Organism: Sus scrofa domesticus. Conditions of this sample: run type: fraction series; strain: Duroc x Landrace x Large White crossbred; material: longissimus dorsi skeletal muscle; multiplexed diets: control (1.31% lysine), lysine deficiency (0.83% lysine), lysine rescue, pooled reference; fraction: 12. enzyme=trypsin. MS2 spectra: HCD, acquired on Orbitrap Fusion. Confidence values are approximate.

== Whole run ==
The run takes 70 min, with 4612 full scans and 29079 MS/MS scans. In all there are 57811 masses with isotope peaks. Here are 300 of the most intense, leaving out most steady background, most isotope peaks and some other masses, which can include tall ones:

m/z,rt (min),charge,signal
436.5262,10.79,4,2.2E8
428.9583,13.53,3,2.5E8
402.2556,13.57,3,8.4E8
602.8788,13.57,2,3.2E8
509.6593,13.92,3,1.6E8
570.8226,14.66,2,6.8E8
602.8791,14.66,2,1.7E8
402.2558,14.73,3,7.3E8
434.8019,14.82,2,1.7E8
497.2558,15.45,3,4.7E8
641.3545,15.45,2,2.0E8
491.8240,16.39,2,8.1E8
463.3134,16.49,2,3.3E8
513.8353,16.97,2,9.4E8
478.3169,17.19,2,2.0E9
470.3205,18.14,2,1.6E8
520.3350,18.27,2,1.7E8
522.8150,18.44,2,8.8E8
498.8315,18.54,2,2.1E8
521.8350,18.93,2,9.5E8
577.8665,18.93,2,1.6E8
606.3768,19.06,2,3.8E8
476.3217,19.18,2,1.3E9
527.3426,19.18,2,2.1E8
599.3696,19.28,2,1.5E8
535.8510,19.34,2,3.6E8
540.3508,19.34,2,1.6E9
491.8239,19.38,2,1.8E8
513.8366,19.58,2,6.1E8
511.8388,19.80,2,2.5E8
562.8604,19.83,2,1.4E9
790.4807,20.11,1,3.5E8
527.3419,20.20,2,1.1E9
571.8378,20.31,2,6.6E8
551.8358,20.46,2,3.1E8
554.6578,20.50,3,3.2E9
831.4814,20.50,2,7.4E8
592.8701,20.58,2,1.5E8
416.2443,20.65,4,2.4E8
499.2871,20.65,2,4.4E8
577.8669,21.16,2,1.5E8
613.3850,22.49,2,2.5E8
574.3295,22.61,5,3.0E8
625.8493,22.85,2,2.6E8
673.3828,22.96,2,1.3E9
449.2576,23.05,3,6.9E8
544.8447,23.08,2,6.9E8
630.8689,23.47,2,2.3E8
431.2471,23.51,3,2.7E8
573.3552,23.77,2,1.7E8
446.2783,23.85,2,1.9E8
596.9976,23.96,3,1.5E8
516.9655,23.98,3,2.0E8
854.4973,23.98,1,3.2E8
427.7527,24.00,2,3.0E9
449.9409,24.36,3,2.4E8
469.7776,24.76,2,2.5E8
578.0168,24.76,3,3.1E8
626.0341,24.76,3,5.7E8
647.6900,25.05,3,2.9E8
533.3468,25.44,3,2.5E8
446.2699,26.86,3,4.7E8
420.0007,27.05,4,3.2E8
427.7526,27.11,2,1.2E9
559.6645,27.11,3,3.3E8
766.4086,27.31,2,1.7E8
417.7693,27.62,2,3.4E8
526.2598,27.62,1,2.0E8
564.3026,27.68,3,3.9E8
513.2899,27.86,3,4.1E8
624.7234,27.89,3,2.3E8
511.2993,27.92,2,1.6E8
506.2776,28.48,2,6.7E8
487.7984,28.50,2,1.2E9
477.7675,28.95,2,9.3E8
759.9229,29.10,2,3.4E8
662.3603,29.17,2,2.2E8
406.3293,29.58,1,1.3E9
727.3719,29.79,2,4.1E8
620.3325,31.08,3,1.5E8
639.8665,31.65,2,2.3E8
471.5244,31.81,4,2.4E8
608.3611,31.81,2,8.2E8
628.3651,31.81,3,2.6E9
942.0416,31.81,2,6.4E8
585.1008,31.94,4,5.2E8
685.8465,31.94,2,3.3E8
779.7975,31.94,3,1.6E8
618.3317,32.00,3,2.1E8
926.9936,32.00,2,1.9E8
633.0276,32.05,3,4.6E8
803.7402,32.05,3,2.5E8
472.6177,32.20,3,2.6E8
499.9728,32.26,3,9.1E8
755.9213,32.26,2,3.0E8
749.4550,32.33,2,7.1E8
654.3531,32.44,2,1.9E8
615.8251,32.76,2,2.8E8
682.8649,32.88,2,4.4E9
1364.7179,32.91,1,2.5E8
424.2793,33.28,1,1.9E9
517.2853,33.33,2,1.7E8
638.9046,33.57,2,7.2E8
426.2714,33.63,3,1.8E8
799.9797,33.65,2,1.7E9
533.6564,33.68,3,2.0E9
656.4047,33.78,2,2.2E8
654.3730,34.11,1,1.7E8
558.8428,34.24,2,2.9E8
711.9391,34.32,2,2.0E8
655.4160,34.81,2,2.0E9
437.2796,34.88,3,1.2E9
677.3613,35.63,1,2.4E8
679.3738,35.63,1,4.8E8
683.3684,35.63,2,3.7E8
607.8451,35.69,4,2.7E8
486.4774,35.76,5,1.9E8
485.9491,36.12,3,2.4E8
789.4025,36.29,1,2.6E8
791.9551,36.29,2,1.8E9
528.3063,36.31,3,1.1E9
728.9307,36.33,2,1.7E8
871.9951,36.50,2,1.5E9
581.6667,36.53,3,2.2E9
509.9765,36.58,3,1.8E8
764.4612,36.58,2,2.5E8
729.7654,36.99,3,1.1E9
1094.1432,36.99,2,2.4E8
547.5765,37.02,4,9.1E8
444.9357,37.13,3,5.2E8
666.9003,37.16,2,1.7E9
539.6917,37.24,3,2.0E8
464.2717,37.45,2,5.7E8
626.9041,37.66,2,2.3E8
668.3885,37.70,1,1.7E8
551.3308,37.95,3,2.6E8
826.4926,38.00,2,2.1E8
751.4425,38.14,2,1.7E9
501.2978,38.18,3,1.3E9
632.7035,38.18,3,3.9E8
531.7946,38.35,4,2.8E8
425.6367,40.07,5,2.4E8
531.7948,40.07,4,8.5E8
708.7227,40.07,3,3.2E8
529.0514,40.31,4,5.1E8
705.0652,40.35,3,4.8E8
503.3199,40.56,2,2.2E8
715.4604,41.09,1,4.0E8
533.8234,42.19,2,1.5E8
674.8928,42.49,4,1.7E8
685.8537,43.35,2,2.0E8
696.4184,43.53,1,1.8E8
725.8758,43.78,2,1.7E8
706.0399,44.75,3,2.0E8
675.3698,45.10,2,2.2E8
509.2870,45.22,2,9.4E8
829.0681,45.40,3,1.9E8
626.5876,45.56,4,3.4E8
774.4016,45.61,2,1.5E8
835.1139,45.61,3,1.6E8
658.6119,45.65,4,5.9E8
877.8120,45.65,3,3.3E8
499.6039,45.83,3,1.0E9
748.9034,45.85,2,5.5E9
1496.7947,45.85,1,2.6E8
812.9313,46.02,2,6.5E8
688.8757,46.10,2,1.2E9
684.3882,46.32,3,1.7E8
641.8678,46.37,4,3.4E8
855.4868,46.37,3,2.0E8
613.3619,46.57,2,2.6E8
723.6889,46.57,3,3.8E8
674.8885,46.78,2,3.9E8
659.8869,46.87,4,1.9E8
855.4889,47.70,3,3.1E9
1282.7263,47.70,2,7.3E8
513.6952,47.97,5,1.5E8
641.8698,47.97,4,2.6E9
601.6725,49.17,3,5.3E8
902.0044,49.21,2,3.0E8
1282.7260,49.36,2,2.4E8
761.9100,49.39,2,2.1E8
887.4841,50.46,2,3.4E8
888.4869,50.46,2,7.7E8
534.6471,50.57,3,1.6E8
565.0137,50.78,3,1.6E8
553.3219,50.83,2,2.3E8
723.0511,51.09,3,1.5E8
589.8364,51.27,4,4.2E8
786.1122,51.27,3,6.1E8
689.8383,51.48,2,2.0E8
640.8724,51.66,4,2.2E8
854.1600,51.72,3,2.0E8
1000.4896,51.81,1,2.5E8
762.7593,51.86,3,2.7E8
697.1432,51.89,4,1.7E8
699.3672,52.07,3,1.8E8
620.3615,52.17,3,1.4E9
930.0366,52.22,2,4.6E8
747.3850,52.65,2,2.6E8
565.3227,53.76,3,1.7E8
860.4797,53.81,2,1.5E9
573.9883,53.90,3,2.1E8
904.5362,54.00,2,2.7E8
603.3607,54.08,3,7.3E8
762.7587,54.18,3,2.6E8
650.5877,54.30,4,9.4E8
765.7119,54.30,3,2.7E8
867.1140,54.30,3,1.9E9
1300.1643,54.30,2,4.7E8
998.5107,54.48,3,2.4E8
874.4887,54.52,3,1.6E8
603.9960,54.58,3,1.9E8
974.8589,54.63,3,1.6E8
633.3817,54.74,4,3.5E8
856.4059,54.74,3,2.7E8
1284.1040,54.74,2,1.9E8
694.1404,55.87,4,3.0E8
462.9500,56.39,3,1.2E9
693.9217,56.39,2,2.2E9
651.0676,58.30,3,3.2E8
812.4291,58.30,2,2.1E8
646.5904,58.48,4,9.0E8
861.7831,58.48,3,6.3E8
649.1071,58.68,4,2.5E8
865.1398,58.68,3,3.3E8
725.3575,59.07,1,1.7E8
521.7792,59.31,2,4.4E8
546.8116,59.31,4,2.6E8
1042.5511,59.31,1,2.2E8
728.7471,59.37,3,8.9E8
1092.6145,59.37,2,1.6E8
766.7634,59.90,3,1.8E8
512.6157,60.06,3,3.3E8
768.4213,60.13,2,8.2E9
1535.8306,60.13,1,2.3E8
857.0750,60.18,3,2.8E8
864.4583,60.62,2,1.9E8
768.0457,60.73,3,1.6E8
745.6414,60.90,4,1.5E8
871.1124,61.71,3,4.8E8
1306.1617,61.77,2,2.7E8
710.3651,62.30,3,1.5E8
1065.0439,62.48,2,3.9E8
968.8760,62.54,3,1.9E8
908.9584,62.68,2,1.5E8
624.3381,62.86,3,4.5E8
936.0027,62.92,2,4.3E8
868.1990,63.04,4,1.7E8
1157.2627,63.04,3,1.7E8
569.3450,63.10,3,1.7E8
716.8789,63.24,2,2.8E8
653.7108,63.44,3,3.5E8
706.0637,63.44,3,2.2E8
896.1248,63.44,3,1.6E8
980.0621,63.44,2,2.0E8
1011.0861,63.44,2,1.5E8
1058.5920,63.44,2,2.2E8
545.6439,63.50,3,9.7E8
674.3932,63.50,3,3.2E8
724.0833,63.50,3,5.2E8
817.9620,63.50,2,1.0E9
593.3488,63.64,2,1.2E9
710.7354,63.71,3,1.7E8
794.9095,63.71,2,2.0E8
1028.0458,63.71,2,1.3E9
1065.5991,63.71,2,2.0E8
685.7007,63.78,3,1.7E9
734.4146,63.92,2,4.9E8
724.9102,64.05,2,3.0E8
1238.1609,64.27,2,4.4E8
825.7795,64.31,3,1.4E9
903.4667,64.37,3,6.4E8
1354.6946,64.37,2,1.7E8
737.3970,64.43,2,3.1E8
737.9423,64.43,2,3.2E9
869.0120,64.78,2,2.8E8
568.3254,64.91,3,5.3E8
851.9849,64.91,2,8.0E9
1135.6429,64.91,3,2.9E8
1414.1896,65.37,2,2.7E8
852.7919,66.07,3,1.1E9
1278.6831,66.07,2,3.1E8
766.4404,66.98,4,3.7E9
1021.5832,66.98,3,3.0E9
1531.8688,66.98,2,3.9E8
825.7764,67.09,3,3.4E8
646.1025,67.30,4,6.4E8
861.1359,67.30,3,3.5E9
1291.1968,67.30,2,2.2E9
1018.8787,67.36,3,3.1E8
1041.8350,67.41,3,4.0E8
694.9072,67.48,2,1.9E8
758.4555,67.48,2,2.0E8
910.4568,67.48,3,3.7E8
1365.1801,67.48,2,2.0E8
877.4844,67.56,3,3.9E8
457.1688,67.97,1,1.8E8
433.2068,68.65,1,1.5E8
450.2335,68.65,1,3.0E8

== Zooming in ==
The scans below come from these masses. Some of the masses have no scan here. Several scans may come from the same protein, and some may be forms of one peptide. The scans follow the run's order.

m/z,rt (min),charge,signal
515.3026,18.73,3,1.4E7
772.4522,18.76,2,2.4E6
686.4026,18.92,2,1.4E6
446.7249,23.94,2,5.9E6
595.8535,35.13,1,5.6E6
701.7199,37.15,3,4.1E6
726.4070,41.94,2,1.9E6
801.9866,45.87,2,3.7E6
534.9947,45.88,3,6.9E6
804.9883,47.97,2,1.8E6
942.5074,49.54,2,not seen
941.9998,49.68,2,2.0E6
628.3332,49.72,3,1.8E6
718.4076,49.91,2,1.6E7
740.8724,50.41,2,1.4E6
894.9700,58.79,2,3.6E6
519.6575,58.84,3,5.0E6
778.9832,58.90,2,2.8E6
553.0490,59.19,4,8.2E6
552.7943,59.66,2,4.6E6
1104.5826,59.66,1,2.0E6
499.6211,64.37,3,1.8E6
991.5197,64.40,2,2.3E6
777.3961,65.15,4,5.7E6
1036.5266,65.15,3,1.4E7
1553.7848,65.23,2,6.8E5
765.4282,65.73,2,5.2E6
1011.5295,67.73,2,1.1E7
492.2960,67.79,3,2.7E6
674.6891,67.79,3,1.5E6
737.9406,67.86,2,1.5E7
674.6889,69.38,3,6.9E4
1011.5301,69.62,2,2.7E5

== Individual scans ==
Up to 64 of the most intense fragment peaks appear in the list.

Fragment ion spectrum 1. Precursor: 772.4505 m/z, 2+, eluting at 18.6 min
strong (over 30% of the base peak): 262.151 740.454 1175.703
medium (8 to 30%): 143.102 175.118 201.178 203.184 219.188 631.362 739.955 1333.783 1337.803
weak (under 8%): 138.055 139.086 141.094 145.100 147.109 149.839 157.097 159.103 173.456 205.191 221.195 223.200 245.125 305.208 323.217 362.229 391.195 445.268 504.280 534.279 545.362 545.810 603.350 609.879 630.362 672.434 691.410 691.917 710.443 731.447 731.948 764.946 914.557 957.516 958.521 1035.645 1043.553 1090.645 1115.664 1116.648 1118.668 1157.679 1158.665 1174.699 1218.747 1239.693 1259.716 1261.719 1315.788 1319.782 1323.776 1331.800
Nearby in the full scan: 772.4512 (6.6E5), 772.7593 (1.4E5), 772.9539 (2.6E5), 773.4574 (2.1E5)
What each peak is:
175.118 → y1
262.151 → y2
391.195 → y3
504.280 → y4
603.350 → y5
1035.645 → y6
362.229 → b1
245.125 → y2-NH3
445.268 → b2-CH4SO
740.454 → parent-CH4SO 2+
Plausible peptides:
- (itraq8)-GM(ox)K(itraq8)VIESR (confidence 90%)
Source protein: Tropomyosin alpha-1 chain (TPM1, P42639)

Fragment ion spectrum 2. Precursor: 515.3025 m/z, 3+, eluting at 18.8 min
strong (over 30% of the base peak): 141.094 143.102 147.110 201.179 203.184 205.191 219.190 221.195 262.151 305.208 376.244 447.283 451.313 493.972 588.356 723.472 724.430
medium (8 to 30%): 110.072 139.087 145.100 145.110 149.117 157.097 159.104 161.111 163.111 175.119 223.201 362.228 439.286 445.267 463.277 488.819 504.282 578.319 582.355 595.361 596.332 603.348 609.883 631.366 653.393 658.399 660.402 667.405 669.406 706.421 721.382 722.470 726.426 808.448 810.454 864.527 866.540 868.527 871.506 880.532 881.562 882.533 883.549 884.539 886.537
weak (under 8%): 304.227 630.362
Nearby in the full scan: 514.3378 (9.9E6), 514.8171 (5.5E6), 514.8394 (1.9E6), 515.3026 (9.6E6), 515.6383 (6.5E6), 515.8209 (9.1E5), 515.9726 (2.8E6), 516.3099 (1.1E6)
The same neutral mass as scan 1, in a different charge state and at about the same time. Shared peaks include that scan's y1, y2, y4 and y5.
What each peak is:
175.119 → y1
262.151 → y2
504.282 → y4
603.348 → y5
Plausible peptides:
- (itraq8)-GM(ox)K(itraq8)VIESR (confidence 90%)
Source protein: Tropomyosin alpha-1 chain (TPM1, P42639)

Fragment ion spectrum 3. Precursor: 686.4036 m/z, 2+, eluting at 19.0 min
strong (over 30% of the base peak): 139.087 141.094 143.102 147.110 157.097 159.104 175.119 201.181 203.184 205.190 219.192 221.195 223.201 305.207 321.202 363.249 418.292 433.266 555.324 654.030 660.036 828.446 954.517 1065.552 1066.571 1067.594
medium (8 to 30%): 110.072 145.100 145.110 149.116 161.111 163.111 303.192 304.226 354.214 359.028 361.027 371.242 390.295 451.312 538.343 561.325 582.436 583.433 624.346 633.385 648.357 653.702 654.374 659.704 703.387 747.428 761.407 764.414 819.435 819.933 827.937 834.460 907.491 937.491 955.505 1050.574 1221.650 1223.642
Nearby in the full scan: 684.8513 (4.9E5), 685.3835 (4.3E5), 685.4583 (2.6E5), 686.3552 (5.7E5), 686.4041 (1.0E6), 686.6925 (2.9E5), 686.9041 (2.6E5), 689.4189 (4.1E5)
What each peak is:
451.312 → y1
538.343 → y2
954.517 → y6
418.292 → b1
633.385 → b3
747.428 → b4
834.460 → b5
937.491 → y6-NH3
390.295 → a1
Plausible peptides:
- (itraq8)-ITNNSSK(itraq8) (confidence 45%)
- anything else (confidence 55%)
Source protein: Glycerol-3-phosphate phosphatase (A0A4X1VW71), if the peptide is right

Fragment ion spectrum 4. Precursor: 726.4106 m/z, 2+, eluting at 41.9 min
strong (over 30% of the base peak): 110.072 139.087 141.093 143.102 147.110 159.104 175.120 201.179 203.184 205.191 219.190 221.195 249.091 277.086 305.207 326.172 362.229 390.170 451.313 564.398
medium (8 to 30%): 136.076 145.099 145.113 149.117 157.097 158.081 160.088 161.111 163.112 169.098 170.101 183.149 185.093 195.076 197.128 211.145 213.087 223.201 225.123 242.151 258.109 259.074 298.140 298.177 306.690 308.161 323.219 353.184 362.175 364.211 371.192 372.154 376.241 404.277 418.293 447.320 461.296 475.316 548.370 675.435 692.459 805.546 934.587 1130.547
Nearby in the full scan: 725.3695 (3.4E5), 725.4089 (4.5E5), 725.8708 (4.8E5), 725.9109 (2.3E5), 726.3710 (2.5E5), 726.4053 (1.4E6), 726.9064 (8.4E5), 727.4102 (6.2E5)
What each peak is:
451.313 → y1
564.398 → y2
692.459 → y3
805.546 → y4
934.587 → y5
277.086 → b2
390.170 → b3
675.435 → y3-NH3
213.087 → b2-CH4SO
259.074 → b2-H2O
326.172 → b3-CH4SO
372.154 → b3-H2O
249.091 → a2
362.175 → a3
353.184 → internal EIQ-H2O
371.192 → internal EIQ
Plausible peptides:
- M(ox)EIQEIQLK(itraq8) (confidence 75%)
- M(ox)ELQEIQLK(itraq8) (confidence 20%)
Source protein: Tropomyosin alpha-1 chain (TPM1, P42639) (or a close relative)

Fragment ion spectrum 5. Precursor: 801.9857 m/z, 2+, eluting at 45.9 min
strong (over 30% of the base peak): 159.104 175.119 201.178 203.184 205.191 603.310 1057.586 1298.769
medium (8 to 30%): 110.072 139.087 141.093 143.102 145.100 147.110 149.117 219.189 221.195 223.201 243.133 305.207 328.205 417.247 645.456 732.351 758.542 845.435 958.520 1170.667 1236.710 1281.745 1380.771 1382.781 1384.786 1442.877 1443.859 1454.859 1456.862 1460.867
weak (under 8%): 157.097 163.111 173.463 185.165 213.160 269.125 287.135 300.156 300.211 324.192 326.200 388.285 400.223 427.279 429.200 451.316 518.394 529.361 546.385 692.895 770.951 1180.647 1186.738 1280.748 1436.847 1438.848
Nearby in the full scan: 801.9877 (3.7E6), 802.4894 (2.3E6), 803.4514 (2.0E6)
What each peak is:
175.119 → y1
417.247 → y3
603.310 → y5
732.351 → y6
845.435 → y7
958.520 → y8
1057.586 → y9
1170.667 → y10
546.385 → b2
645.456 → b3
758.542 → b4
1186.738 → b8
287.135 → y2-NH3
400.223 → y3-NH3
529.361 → b2-NH3
518.394 → a2
300.156 → internal LEG
429.200 → internal LEGE
Plausible peptides:
- (itraq8)-KLVILEGELER (confidence 60%)
- K(itraq8)LVILEGELER (confidence 35%)
Source protein: a variant or close relative of Tropomyosin alpha-1 chain (TPM1, P42639)

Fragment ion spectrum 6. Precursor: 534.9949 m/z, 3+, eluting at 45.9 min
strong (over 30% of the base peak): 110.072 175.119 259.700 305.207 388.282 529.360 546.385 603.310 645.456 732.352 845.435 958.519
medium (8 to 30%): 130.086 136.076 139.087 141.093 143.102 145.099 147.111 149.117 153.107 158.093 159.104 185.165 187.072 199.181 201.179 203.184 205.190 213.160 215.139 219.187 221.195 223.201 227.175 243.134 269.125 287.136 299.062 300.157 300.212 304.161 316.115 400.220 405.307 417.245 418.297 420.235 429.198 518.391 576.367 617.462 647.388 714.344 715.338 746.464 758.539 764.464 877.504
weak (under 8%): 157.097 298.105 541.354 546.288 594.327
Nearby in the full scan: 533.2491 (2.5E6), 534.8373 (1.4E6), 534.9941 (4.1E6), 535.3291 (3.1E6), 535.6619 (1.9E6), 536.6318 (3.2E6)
What each peak is:
175.119 → y1
304.161 → y2
417.245 → y3
546.288 → y4
603.310 → y5
732.352 → y6
845.435 → y7
958.519 → y8
645.456 → b3
758.539 → b4
158.093 → y1-NH3
287.136 → y2-NH3
400.220 → y3-NH3
714.344 → y6-H2O
518.391 → a2
617.462 → a3
185.165 → internal LV-CO
187.072 → internal EG
199.181 → internal IL-CO
213.160 → internal LV
215.139 → internal LE-CO
227.175 → internal IL
243.134 → internal LE
298.105 → internal EGE-H2O
300.157 → internal LEG
316.115 → internal EGE
429.198 → internal LEGE
Plausible peptides:
- K(itraq8)LVILEGELER (confidence 75%)
- (itraq8)-KLVILEGELER (confidence 25%)
Source protein: a variant or close relative of Tropomyosin alpha-1 chain (TPM1, P42639)

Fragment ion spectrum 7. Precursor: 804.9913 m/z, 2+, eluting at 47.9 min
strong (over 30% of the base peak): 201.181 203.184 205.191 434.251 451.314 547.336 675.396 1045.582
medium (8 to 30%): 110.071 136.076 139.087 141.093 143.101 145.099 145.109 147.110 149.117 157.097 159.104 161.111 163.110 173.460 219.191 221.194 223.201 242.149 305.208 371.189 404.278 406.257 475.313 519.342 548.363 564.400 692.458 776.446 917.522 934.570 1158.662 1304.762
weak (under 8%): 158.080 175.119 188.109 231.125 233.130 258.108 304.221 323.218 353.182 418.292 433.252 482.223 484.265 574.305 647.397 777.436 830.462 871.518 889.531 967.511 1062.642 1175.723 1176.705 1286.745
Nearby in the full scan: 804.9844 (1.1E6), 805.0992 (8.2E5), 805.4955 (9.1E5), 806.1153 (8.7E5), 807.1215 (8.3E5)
What each peak is:
451.314 → y1
564.400 → y2
692.458 → y3
1062.642 → y6
1175.723 → y7
434.251 → b1
547.336 → b2
675.396 → b3
917.522 → b5
1045.582 → b6
1158.662 → b7
406.257 → a1
519.342 → a2
647.397 → a3
889.531 → a5
353.182 → internal IQE-H2O
371.189 → internal IQE
Plausible peptides:
- (itraq8)-EIQEIQLK(itraq8) (confidence 75%)
- (itraq8)-ELQEIQLK(itraq8) (confidence 20%)
Source protein: Tropomyosin alpha-1 chain (TPM1, P42639) (or a close relative)

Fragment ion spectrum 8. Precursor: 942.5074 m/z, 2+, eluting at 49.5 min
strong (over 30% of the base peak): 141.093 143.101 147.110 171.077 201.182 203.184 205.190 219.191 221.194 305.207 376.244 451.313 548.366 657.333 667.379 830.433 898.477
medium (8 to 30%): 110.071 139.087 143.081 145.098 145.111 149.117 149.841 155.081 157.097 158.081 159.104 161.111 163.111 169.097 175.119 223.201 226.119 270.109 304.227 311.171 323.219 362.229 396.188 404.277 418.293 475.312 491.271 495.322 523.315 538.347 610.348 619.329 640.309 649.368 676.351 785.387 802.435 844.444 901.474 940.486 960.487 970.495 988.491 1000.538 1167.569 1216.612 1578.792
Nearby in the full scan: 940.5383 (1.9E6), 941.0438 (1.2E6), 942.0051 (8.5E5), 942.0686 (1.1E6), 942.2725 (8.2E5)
What each peak is:
451.313 → y1
538.347 → y2
940.486 → y6
376.244 → b1
523.315 → b2
610.348 → b3
830.433 → b5
1000.538 → b7
1216.612 → b9
495.322 → a2
802.435 → a5
Plausible peptides:
- (itraq8)-AFSGYLGTDESK(itraq8) as its M+1 isotope (confidence 99%)
Source protein: S-formylglutathione hydrolase (ESD, Q9GJT2)

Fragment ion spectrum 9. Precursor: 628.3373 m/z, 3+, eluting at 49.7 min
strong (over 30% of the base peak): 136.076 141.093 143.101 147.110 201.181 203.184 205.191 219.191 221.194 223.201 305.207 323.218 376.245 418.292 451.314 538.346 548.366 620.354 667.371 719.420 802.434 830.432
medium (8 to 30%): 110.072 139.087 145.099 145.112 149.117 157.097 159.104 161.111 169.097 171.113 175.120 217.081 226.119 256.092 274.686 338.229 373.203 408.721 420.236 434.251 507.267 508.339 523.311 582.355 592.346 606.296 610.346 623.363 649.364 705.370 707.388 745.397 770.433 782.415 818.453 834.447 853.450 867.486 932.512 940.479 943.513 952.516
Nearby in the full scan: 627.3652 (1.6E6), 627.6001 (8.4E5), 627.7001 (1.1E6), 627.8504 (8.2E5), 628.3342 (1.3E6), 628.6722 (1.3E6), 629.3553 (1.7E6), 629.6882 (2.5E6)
What each peak is:
451.314 → y1
538.346 → y2
782.415 → y4
940.479 → y6
376.245 → b1
523.311 → b2
610.346 → b3
667.371 → b4
830.432 → b5
943.513 → b6
592.346 → b3-H2O
649.364 → b4-H2O
582.355 → a3
802.434 → a5
136.076 → imm Y
Plausible peptides:
- (itraq8)-AFSGYLGTDESK(itraq8) (confidence 99%)
Source protein: S-formylglutathione hydrolase (ESD, Q9GJT2)

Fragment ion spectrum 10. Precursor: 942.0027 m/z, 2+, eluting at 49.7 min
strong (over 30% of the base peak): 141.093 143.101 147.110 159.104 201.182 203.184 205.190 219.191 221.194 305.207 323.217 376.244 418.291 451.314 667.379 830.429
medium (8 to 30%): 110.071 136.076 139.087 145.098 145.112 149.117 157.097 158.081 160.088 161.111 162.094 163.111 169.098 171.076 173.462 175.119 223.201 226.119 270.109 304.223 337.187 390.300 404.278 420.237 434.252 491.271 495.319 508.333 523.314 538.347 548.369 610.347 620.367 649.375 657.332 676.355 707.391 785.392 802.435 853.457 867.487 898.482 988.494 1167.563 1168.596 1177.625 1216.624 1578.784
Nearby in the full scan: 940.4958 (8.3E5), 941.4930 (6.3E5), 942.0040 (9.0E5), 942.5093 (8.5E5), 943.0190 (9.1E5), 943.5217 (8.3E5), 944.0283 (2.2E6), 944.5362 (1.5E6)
Same neutral mass as scan 9, at another charge and at about the same time. Recurring here: scan 9's b1, b2, b3, b5, y1 and y2.
What each peak is:
451.314 → y1
538.347 → y2
376.244 → b1
523.314 → b2
610.347 → b3
830.429 → b5
1216.624 → b9
649.375 → y3-H2O
495.319 → a2
802.435 → a5
136.076 → imm Y
Plausible peptides:
- (itraq8)-AFSGYLGTDESK(itraq8) (confidence 99%)
Source protein: S-formylglutathione hydrolase (ESD, Q9GJT2)

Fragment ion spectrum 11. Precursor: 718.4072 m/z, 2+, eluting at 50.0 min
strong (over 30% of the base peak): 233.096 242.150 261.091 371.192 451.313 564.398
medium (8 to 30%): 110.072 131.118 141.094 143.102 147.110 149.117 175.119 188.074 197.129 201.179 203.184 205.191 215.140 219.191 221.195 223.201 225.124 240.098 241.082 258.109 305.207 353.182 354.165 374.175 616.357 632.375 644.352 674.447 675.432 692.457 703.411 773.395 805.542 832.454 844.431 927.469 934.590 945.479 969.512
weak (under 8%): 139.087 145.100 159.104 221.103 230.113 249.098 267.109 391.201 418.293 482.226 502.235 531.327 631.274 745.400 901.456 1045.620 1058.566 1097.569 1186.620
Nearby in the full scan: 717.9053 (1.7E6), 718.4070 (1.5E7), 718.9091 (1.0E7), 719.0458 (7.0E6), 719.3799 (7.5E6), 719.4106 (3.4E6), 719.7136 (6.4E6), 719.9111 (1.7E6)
What each peak is:
451.313 → y1
564.398 → y2
692.457 → y3
805.542 → y4
934.590 → y5
261.091 → b2
374.175 → b3
502.235 → b4
631.274 → b5
674.447 → y3-H2O
675.432 → y3-NH3
1045.620 → y6-NH3
233.096 → a2
353.182 → internal EIQ-H2O
371.192 → internal EIQ
Plausible peptides:
- MEIQEIQLK(itraq8) (confidence 75%)
- MELQEIQLK(itraq8) (confidence 20%)
Source protein: Tropomyosin alpha-1 chain (TPM1, P42639) (or a close relative)

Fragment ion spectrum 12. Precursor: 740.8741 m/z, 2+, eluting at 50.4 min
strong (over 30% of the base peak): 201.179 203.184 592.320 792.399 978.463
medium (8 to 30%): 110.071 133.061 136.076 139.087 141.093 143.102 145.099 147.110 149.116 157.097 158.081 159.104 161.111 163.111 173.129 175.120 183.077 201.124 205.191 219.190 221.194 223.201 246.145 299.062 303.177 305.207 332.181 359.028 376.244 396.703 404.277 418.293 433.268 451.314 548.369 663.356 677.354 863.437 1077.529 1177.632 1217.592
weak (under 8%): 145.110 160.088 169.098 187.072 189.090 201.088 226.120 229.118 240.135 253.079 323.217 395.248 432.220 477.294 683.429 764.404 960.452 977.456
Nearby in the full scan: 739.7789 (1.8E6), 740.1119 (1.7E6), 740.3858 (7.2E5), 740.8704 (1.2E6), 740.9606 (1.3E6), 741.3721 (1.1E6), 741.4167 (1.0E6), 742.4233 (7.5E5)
What each peak is:
133.061 → y1
246.145 → y2
376.244 → b1
477.294 → b2
592.320 → b3
663.356 → b4
792.399 → b5
863.437 → b6
978.463 → b7
1077.529 → b8
229.118 → y2-NH3
960.452 → b7-H2O
1217.592 → b10-H2O
764.404 → a5
Plausible peptides:
- (itraq8)-ATDAEADVASLN (confidence 99%)
Source protein: Tropomyosin alpha-1 chain (TPM1, P42639)

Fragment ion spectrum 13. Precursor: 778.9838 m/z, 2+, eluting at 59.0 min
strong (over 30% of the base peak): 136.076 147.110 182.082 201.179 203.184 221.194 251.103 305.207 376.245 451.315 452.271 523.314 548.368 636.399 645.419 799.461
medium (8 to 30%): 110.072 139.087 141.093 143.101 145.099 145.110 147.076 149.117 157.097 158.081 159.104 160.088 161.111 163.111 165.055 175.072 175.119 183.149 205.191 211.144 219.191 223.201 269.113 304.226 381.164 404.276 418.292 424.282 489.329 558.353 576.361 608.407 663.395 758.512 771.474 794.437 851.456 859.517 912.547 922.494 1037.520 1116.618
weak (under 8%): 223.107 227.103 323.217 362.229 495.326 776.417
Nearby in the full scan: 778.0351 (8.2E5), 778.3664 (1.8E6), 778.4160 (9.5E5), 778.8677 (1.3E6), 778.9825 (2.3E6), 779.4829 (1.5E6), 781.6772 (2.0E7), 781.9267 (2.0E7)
What each peak is:
451.315 → y1
548.368 → y2
645.419 → y3
758.512 → y4
523.314 → b2
636.399 → b3
799.461 → b4
912.547 → b5
424.282 → a1
495.326 → a2
608.407 → a3
136.076 → imm Y
Plausible peptides:
- (itraq8)-FAIYLPPK(itraq8) (confidence 99%)
Source protein: S-formylglutathione hydrolase (ESD, Q9GJT2)

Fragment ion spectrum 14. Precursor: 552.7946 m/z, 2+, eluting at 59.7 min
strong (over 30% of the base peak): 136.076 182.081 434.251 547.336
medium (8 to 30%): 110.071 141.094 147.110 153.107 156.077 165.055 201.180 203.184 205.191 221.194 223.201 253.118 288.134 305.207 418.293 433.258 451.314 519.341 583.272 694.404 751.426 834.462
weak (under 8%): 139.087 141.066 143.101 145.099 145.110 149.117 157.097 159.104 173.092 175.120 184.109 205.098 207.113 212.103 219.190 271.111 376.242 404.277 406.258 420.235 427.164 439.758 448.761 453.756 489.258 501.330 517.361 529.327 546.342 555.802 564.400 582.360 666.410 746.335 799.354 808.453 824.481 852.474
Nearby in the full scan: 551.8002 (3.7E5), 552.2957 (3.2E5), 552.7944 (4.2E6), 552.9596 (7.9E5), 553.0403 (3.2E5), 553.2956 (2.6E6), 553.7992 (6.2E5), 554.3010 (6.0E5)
What each peak is:
182.081 → y1
253.118 → y2
434.251 → b1
547.336 → b2
694.404 → b3
751.426 → b4
852.474 → b5
529.327 → b2-H2O
834.462 → b5-H2O
406.258 → a1
519.341 → a2
666.410 → a3
824.481 → a5
173.092 → internal TA
205.098 → internal FG
136.076 → imm Y
Plausible peptides:
- (itraq8)-EIFGTAY (confidence 98%)
Source protein: Glycerol-3-phosphate phosphatase (A0A4X1VW71)

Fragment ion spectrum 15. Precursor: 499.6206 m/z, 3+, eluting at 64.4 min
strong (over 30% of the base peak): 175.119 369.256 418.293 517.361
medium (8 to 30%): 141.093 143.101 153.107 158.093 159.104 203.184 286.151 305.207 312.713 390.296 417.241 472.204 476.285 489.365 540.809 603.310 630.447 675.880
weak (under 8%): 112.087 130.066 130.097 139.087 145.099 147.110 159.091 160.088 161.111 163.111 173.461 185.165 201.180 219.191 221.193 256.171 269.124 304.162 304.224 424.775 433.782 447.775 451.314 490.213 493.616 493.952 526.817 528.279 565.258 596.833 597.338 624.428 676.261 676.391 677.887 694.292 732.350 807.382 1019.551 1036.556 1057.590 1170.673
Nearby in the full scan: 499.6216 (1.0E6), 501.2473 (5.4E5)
What each peak is:
175.119 → y1
304.162 → y2
417.241 → y3
603.310 → y5
418.293 → b1
517.361 → b2
630.447 → b3
158.093 → y1-NH3
286.151 → y2-H2O
528.279 → y4-H2O
390.296 → a1
489.365 → a2
493.616 → parent-H2O 3+
493.952 → parent-NH3 3+
112.087 → imm R-NH3
Plausible peptides:
- (itraq8)-LVILEGELER with a sodium ion in place of a proton (+21.982 Da) (unlocalised) (confidence 90%)
Source protein: a variant or close relative of Tropomyosin alpha-1 chain (TPM1, P42639)

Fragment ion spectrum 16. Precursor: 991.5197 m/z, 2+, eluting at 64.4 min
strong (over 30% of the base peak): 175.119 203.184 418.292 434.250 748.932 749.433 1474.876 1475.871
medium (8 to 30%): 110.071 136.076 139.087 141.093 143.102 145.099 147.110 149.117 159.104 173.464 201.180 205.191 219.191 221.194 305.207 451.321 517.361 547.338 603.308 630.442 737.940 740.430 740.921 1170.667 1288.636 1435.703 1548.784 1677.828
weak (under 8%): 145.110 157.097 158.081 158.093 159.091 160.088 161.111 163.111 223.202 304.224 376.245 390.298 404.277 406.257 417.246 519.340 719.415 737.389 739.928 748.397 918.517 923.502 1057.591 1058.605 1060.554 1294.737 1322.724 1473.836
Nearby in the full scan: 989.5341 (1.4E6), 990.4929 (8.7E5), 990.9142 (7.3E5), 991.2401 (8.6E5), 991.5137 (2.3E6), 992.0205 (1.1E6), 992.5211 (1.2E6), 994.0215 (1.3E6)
What each peak is:
175.119 → y1
1288.636 → y11
1435.703 → y12
1548.784 → y13
434.250 → b1
547.338 → b2
923.502 → b6
158.093 → y1-NH3
719.415 → y6-NH3
406.257 → a1
519.340 → a2
136.076 → imm Y
Plausible peptides:
- (itraq8)-EIFGTAYC(cam)TALYLR (confidence 90%)
Source protein: Glycerol-3-phosphate phosphatase (A0A4X1VW71)

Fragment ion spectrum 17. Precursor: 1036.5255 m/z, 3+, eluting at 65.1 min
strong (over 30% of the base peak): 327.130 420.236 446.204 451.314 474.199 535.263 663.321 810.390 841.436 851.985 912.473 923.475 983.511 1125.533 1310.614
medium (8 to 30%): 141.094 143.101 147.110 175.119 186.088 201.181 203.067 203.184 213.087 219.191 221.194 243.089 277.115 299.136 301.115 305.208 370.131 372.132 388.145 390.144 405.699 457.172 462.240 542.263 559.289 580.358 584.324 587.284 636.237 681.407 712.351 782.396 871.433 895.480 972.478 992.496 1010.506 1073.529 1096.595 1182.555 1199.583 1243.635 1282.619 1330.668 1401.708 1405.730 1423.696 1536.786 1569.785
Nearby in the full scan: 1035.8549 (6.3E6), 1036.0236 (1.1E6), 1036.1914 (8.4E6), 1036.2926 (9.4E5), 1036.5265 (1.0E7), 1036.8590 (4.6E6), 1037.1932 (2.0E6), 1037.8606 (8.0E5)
What each peak is:
451.314 → y1
580.358 → y2
681.407 → y3
841.436 → y4
912.473 → y5
983.511 → y6
1096.595 → y7
1569.785 → y11
420.236 → b1
535.263 → b2
663.321 → b3
810.390 → b4
923.475 → b5
1010.506 → b6
1125.533 → b7
1182.555 → b8
1310.614 → b9
1423.696 → b10
1536.786 → b11
992.496 → b6-H2O
782.396 → a4
895.480 → a5
1282.619 → a9
186.088 → internal GQ
203.067 → internal SD
213.087 → internal PD
301.115 → internal DGQ
327.130 → internal PDN
388.145 → internal SDGQ
474.199 → internal PDNF
587.284 → internal PDNFI
Plausible peptides:
- (itraq8)-DDQFLSDGQLLPDNFIAAC(cam)TEK(itraq8) as its M+2 isotope (confidence 99%)
Source protein: S-formylglutathione hydrolase (ESD, Q9GJT2)

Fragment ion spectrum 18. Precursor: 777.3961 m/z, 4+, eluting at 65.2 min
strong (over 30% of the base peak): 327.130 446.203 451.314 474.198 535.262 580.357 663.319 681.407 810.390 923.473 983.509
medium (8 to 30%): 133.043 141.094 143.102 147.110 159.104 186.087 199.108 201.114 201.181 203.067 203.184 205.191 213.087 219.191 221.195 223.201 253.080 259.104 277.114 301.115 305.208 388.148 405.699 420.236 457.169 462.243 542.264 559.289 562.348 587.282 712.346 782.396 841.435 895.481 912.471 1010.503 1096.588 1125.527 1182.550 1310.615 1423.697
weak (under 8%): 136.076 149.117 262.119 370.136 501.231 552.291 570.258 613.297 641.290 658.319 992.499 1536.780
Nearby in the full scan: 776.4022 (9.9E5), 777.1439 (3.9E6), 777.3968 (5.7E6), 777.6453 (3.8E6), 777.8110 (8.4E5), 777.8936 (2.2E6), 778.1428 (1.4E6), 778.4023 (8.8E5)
What each peak is:
451.314 → y1
580.357 → y2
681.407 → y3
841.435 → y4
912.471 → y5
983.509 → y6
1096.588 → y7
420.236 → b1
535.262 → b2
663.319 → b3
810.390 → b4
923.473 → b5
1010.503 → b6
1125.527 → b7
1182.550 → b8
1310.615 → b9
1423.697 → b10
1536.780 → b11
562.348 → y2-H2O
992.499 → b6-H2O
782.396 → a4
895.481 → a5
186.087 → internal GQ
203.067 → internal SD
213.087 → internal PD
262.119 → internal NF
301.115 → internal DGQ
327.130 → internal PDN
474.198 → internal PDNF
587.282 → internal PDNFI
658.319 → internal PDNFIA
133.043 → imm C(cam)
Plausible peptides:
- (itraq8)-DDQFLSDGQLLPDNFIAAC(cam)TEK(itraq8) as its M+1 isotope (confidence 95%)
Source protein: S-formylglutathione hydrolase (ESD, Q9GJT2)

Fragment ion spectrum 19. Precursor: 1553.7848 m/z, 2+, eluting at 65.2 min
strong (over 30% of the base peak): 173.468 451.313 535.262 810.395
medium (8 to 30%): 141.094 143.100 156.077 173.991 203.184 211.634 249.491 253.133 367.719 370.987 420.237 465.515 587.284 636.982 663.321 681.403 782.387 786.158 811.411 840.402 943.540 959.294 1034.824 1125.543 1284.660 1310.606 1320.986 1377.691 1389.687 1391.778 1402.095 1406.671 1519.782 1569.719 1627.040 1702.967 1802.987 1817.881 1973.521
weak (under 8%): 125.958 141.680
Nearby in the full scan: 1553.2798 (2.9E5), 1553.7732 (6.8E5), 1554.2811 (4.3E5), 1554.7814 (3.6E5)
What each peak is:
451.313 → y1
681.403 → y3
420.237 → b1
535.262 → b2
663.321 → b3
810.395 → b4
1310.606 → b9
1406.671 → b10-NH3
Plausible peptides:
- (itraq8)-DDQFLSDGQLLPDNFIAAC(cam)TEK(itraq8) as its M+1 isotope (confidence 85%)
- anything else (confidence 15%)
Source protein: S-formylglutathione hydrolase (ESD, Q9GJT2)

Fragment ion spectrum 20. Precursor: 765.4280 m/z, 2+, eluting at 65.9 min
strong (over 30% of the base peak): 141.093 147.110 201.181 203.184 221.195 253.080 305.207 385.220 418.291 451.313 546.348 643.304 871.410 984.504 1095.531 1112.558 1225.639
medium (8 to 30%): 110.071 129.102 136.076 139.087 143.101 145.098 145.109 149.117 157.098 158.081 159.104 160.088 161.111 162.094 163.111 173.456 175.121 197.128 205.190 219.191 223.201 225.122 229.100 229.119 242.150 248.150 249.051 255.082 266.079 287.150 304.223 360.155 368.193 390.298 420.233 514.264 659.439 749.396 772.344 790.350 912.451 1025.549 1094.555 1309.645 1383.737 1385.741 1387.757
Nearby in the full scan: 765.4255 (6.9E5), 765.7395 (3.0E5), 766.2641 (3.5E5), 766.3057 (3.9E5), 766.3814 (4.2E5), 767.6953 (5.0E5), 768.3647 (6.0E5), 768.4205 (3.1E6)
What each peak is:
175.121 → y1
385.220 → y3
514.264 → y4
643.304 → y5
772.344 → y6
871.410 → y7
984.504 → y8
1112.558 → y9
418.291 → b1
546.348 → b2
659.439 → b3
368.193 → y3-NH3
1094.555 → y9-H2O
1095.531 → y9-NH3
390.298 → a1
Plausible peptides:
- (itraq8)-IQLVEEELD(-h2o)R (confidence 85%)
- anything else (confidence 15%)
Source protein: Tropomyosin alpha-1 chain (TPM1, P42639) (or a close relative)

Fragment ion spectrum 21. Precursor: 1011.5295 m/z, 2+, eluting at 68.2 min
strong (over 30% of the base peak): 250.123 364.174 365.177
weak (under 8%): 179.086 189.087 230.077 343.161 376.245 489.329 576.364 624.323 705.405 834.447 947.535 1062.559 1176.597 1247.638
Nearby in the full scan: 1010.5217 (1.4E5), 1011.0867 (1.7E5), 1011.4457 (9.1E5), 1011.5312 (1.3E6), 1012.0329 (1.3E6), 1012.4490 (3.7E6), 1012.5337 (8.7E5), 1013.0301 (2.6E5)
What each peak is:
376.245 → b1
489.329 → b2
576.364 → b3
705.405 → b4
834.447 → b5
947.535 → b6
1062.559 → b7
1176.597 → b8
1247.638 → b9
Plausible peptides:
- (itraq8)-AISEELDNALNDITSL (confidence 90%)
Source protein: a variant or close relative of Tropomyosin alpha-1 chain (TPM1, P42639)

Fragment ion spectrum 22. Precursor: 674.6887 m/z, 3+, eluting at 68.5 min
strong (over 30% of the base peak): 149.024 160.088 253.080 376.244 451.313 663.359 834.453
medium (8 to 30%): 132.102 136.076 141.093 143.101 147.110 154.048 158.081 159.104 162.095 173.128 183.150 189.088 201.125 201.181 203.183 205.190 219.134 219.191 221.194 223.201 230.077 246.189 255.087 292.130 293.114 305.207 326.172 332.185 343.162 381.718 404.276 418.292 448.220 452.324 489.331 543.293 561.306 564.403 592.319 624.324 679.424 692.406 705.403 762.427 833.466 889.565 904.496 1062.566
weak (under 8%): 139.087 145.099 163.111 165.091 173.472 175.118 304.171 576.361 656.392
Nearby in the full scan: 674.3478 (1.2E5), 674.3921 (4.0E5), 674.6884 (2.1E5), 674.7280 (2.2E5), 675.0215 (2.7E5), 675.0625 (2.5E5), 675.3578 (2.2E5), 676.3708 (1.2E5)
The same neutral mass as scan 21, in a different charge state and at about the same time. The peaks in common include scan 21's b1, b2, b3, b4, b5 and b7.
What each peak is:
132.102 → y1
219.134 → y2
376.244 → b1
489.331 → b2
576.361 → b3
705.403 → b4
834.453 → b5
1062.566 → b7
201.125 → y2-H2O
Plausible peptides:
- (itraq8)-AISEELDNALNDITSL (confidence 99%)
Source protein: a variant or close relative of Tropomyosin alpha-1 chain (TPM1, P42639)

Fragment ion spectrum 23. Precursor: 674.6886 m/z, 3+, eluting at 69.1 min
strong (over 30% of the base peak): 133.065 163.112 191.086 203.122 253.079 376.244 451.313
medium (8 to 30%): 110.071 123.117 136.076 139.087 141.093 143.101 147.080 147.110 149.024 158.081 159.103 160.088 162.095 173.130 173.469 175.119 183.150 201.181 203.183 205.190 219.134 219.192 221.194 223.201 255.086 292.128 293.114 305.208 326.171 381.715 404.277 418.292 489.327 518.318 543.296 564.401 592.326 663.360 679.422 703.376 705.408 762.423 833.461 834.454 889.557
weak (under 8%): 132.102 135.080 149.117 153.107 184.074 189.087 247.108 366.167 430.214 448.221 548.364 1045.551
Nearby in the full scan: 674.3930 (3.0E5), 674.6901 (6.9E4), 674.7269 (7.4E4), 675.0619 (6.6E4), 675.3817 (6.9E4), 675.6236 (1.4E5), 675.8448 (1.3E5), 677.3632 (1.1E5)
Same precursor as scan 22. Shared peaks include scan 22's b1, b2, b4, b5, y1 and y2.
What each peak is:
132.102 → y1
219.134 → y2
376.244 → b1
489.327 → b2
705.408 → b4
834.454 → b5
548.364 → a3
Plausible peptides:
- (itraq8)-AISEELDNALNDITSL (confidence 90%)
Source protein: a variant or close relative of Tropomyosin alpha-1 chain (TPM1, P42639)

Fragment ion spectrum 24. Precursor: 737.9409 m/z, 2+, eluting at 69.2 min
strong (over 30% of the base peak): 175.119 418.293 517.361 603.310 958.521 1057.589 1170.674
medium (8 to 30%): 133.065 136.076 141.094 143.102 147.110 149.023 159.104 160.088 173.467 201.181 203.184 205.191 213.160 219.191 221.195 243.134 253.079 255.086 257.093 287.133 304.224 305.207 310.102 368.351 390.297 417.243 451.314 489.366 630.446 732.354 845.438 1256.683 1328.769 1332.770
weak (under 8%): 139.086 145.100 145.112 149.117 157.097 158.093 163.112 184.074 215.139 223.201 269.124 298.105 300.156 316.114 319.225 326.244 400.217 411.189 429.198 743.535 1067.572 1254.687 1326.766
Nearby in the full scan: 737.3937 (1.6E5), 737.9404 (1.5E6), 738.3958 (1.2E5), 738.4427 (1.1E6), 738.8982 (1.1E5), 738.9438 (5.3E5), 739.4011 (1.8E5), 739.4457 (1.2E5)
Against scan 15, this peptide measures about 21.97 Da lighter. Recurring here: scan 15's b1, b2, b3, y1, y3 and y5.
What each peak is:
175.119 → y1
417.243 → y3
603.310 → y5
732.354 → y6
845.438 → y7
958.521 → y8
1057.589 → y9
418.293 → b1
517.361 → b2
630.446 → b3
743.535 → b4
158.093 → y1-NH3
287.133 → y2-NH3
400.217 → y3-NH3
390.297 → a1
489.366 → a2
213.160 → internal VI
215.139 → internal LE-CO
243.134 → internal LE
298.105 → internal EGE-H2O
300.156 → internal LEG
316.114 → internal EGE
326.244 → internal VIL
429.198 → internal LEGE
Plausible peptides:
- (itraq8)-LVILEGELER (confidence 99%)
Source protein: a variant or close relative of Tropomyosin alpha-1 chain (TPM1, P42639)

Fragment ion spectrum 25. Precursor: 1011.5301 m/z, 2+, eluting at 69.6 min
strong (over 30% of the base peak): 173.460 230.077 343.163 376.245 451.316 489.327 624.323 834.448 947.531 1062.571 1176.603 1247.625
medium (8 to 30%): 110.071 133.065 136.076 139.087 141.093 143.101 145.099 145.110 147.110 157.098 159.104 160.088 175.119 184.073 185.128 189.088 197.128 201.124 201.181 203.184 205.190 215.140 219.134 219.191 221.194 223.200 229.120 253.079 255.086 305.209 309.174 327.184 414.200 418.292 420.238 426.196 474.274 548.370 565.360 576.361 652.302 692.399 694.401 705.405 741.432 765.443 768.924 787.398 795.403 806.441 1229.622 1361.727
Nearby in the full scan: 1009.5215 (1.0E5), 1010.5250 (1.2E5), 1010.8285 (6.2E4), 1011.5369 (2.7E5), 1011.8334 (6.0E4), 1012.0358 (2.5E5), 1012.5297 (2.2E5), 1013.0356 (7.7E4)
The same precursor as scan 21. The peaks in common include that scan's b2, b3, b4, b5, b6, b7, b8 and b9.
What each peak is:
219.134 → y2
376.245 → b1
489.327 → b2
576.361 → b3
705.405 → b4
834.448 → b5
947.531 → b6
1062.571 → b7
1176.603 → b8
1247.625 → b9
201.124 → y2-H2O
1229.622 → b9-H2O
548.370 → a3
305.209 → whole tag
Plausible peptides:
- (itraq8)-AISEELDNALNDITSL (confidence 99%)
Source protein: a variant or close relative of Tropomyosin alpha-1 chain (TPM1, P42639)

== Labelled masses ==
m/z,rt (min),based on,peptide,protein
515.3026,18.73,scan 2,(itraq8)-GM(ox)K(itraq8)VIESR,TPM1
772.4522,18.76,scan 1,(itraq8)-GM(ox)K(itraq8)VIESR,TPM1
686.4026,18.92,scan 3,(itraq8)-ITNNSSK(itraq8) (only a guess),"Glycerol-3-phosphate phosphatase (A0A4X1VW71), if the peptide is right"
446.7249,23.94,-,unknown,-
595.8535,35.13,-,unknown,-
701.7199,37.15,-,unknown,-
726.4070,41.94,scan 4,M(ox)EIQEIQLK(itraq8) (I or L uncertain),TPM1 (or a close relative)
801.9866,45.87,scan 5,(itraq8)-KLVILEGELER (site uncertain),a variant or close relative of TPM1
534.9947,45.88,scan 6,K(itraq8)LVILEGELER (site uncertain),a variant or close relative of TPM1
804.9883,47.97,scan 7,(itraq8)-EIQEIQLK(itraq8) (I or L uncertain),TPM1 (or a close relative)
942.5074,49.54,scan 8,(itraq8)-AFSGYLGTDESK(itraq8) as its M+1 isotope,ESD
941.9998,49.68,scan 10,(itraq8)-AFSGYLGTDESK(itraq8),ESD
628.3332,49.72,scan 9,(itraq8)-AFSGYLGTDESK(itraq8),ESD
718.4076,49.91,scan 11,MEIQEIQLK(itraq8) (I or L uncertain),TPM1 (or a close relative)
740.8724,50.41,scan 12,(itraq8)-ATDAEADVASLN,TPM1
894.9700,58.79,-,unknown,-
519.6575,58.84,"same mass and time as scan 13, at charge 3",(itraq8)-FAIYLPPK(itraq8),ESD
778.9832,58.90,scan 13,(itraq8)-FAIYLPPK(itraq8),ESD
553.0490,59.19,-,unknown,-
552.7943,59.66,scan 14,(itraq8)-EIFGTAY,Glycerol-3-phosphate phosphatase (A0A4X1VW71)
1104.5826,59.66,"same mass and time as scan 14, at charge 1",(itraq8)-EIFGTAY,Glycerol-3-phosphate phosphatase (A0A4X1VW71)
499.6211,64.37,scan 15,"(itraq8)-LVILEGELER, carrying a sodium ion in place of a proton (+21.982 Da) at an undetermined site",a variant or close relative of TPM1
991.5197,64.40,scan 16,(itraq8)-EIFGTAYC(cam)TALYLR,Glycerol-3-phosphate phosphatase (A0A4X1VW71)
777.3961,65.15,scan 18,(itraq8)-DDQFLSDGQLLPDNFIAAC(cam)TEK(itraq8) as its M+1 isotope,ESD
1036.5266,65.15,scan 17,(itraq8)-DDQFLSDGQLLPDNFIAAC(cam)TEK(itraq8) as its M+2 isotope,ESD
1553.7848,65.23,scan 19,(itraq8)-DDQFLSDGQLLPDNFIAAC(cam)TEK(itraq8) as its M+1 isotope,ESD
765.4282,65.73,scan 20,(itraq8)-IQLVEEELD(-h2o)R,TPM1 (or a close relative)
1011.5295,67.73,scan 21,(itraq8)-AISEELDNALNDITSL,a variant or close relative of TPM1
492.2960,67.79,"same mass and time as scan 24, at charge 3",(itraq8)-LVILEGELER,a variant or close relative of TPM1
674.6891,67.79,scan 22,(itraq8)-AISEELDNALNDITSL,a variant or close relative of TPM1
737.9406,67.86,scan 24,(itraq8)-LVILEGELER,a variant or close relative of TPM1
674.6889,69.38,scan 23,(itraq8)-AISEELDNALNDITSL,a variant or close relative of TPM1
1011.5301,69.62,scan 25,(itraq8)-AISEELDNALNDITSL,a variant or close relative of TPM1

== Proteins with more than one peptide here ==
- Scans 1, 2, 4, 5, 6, 7, 11, 12, 15, 20, 21, 22, 23, 24 and 25: 8 peptides of Tropomyosin alpha-1 chain (TPM1, P42639) or of its close relatives.
- Scans 8, 9, 10, 13, 17, 18 and 19: 3 peptides of S-formylglutathione hydrolase (ESD, Q9GJT2). These scans cover residues 32-39, 187-198 and 225-246 of its 282 residues.
- Scans 14 and 16: 2 peptides of Glycerol-3-phosphate phosphatase (A0A4X1VW71). These scans cover residues 97-110 of its 350 residues. Scan 3 may belong here too.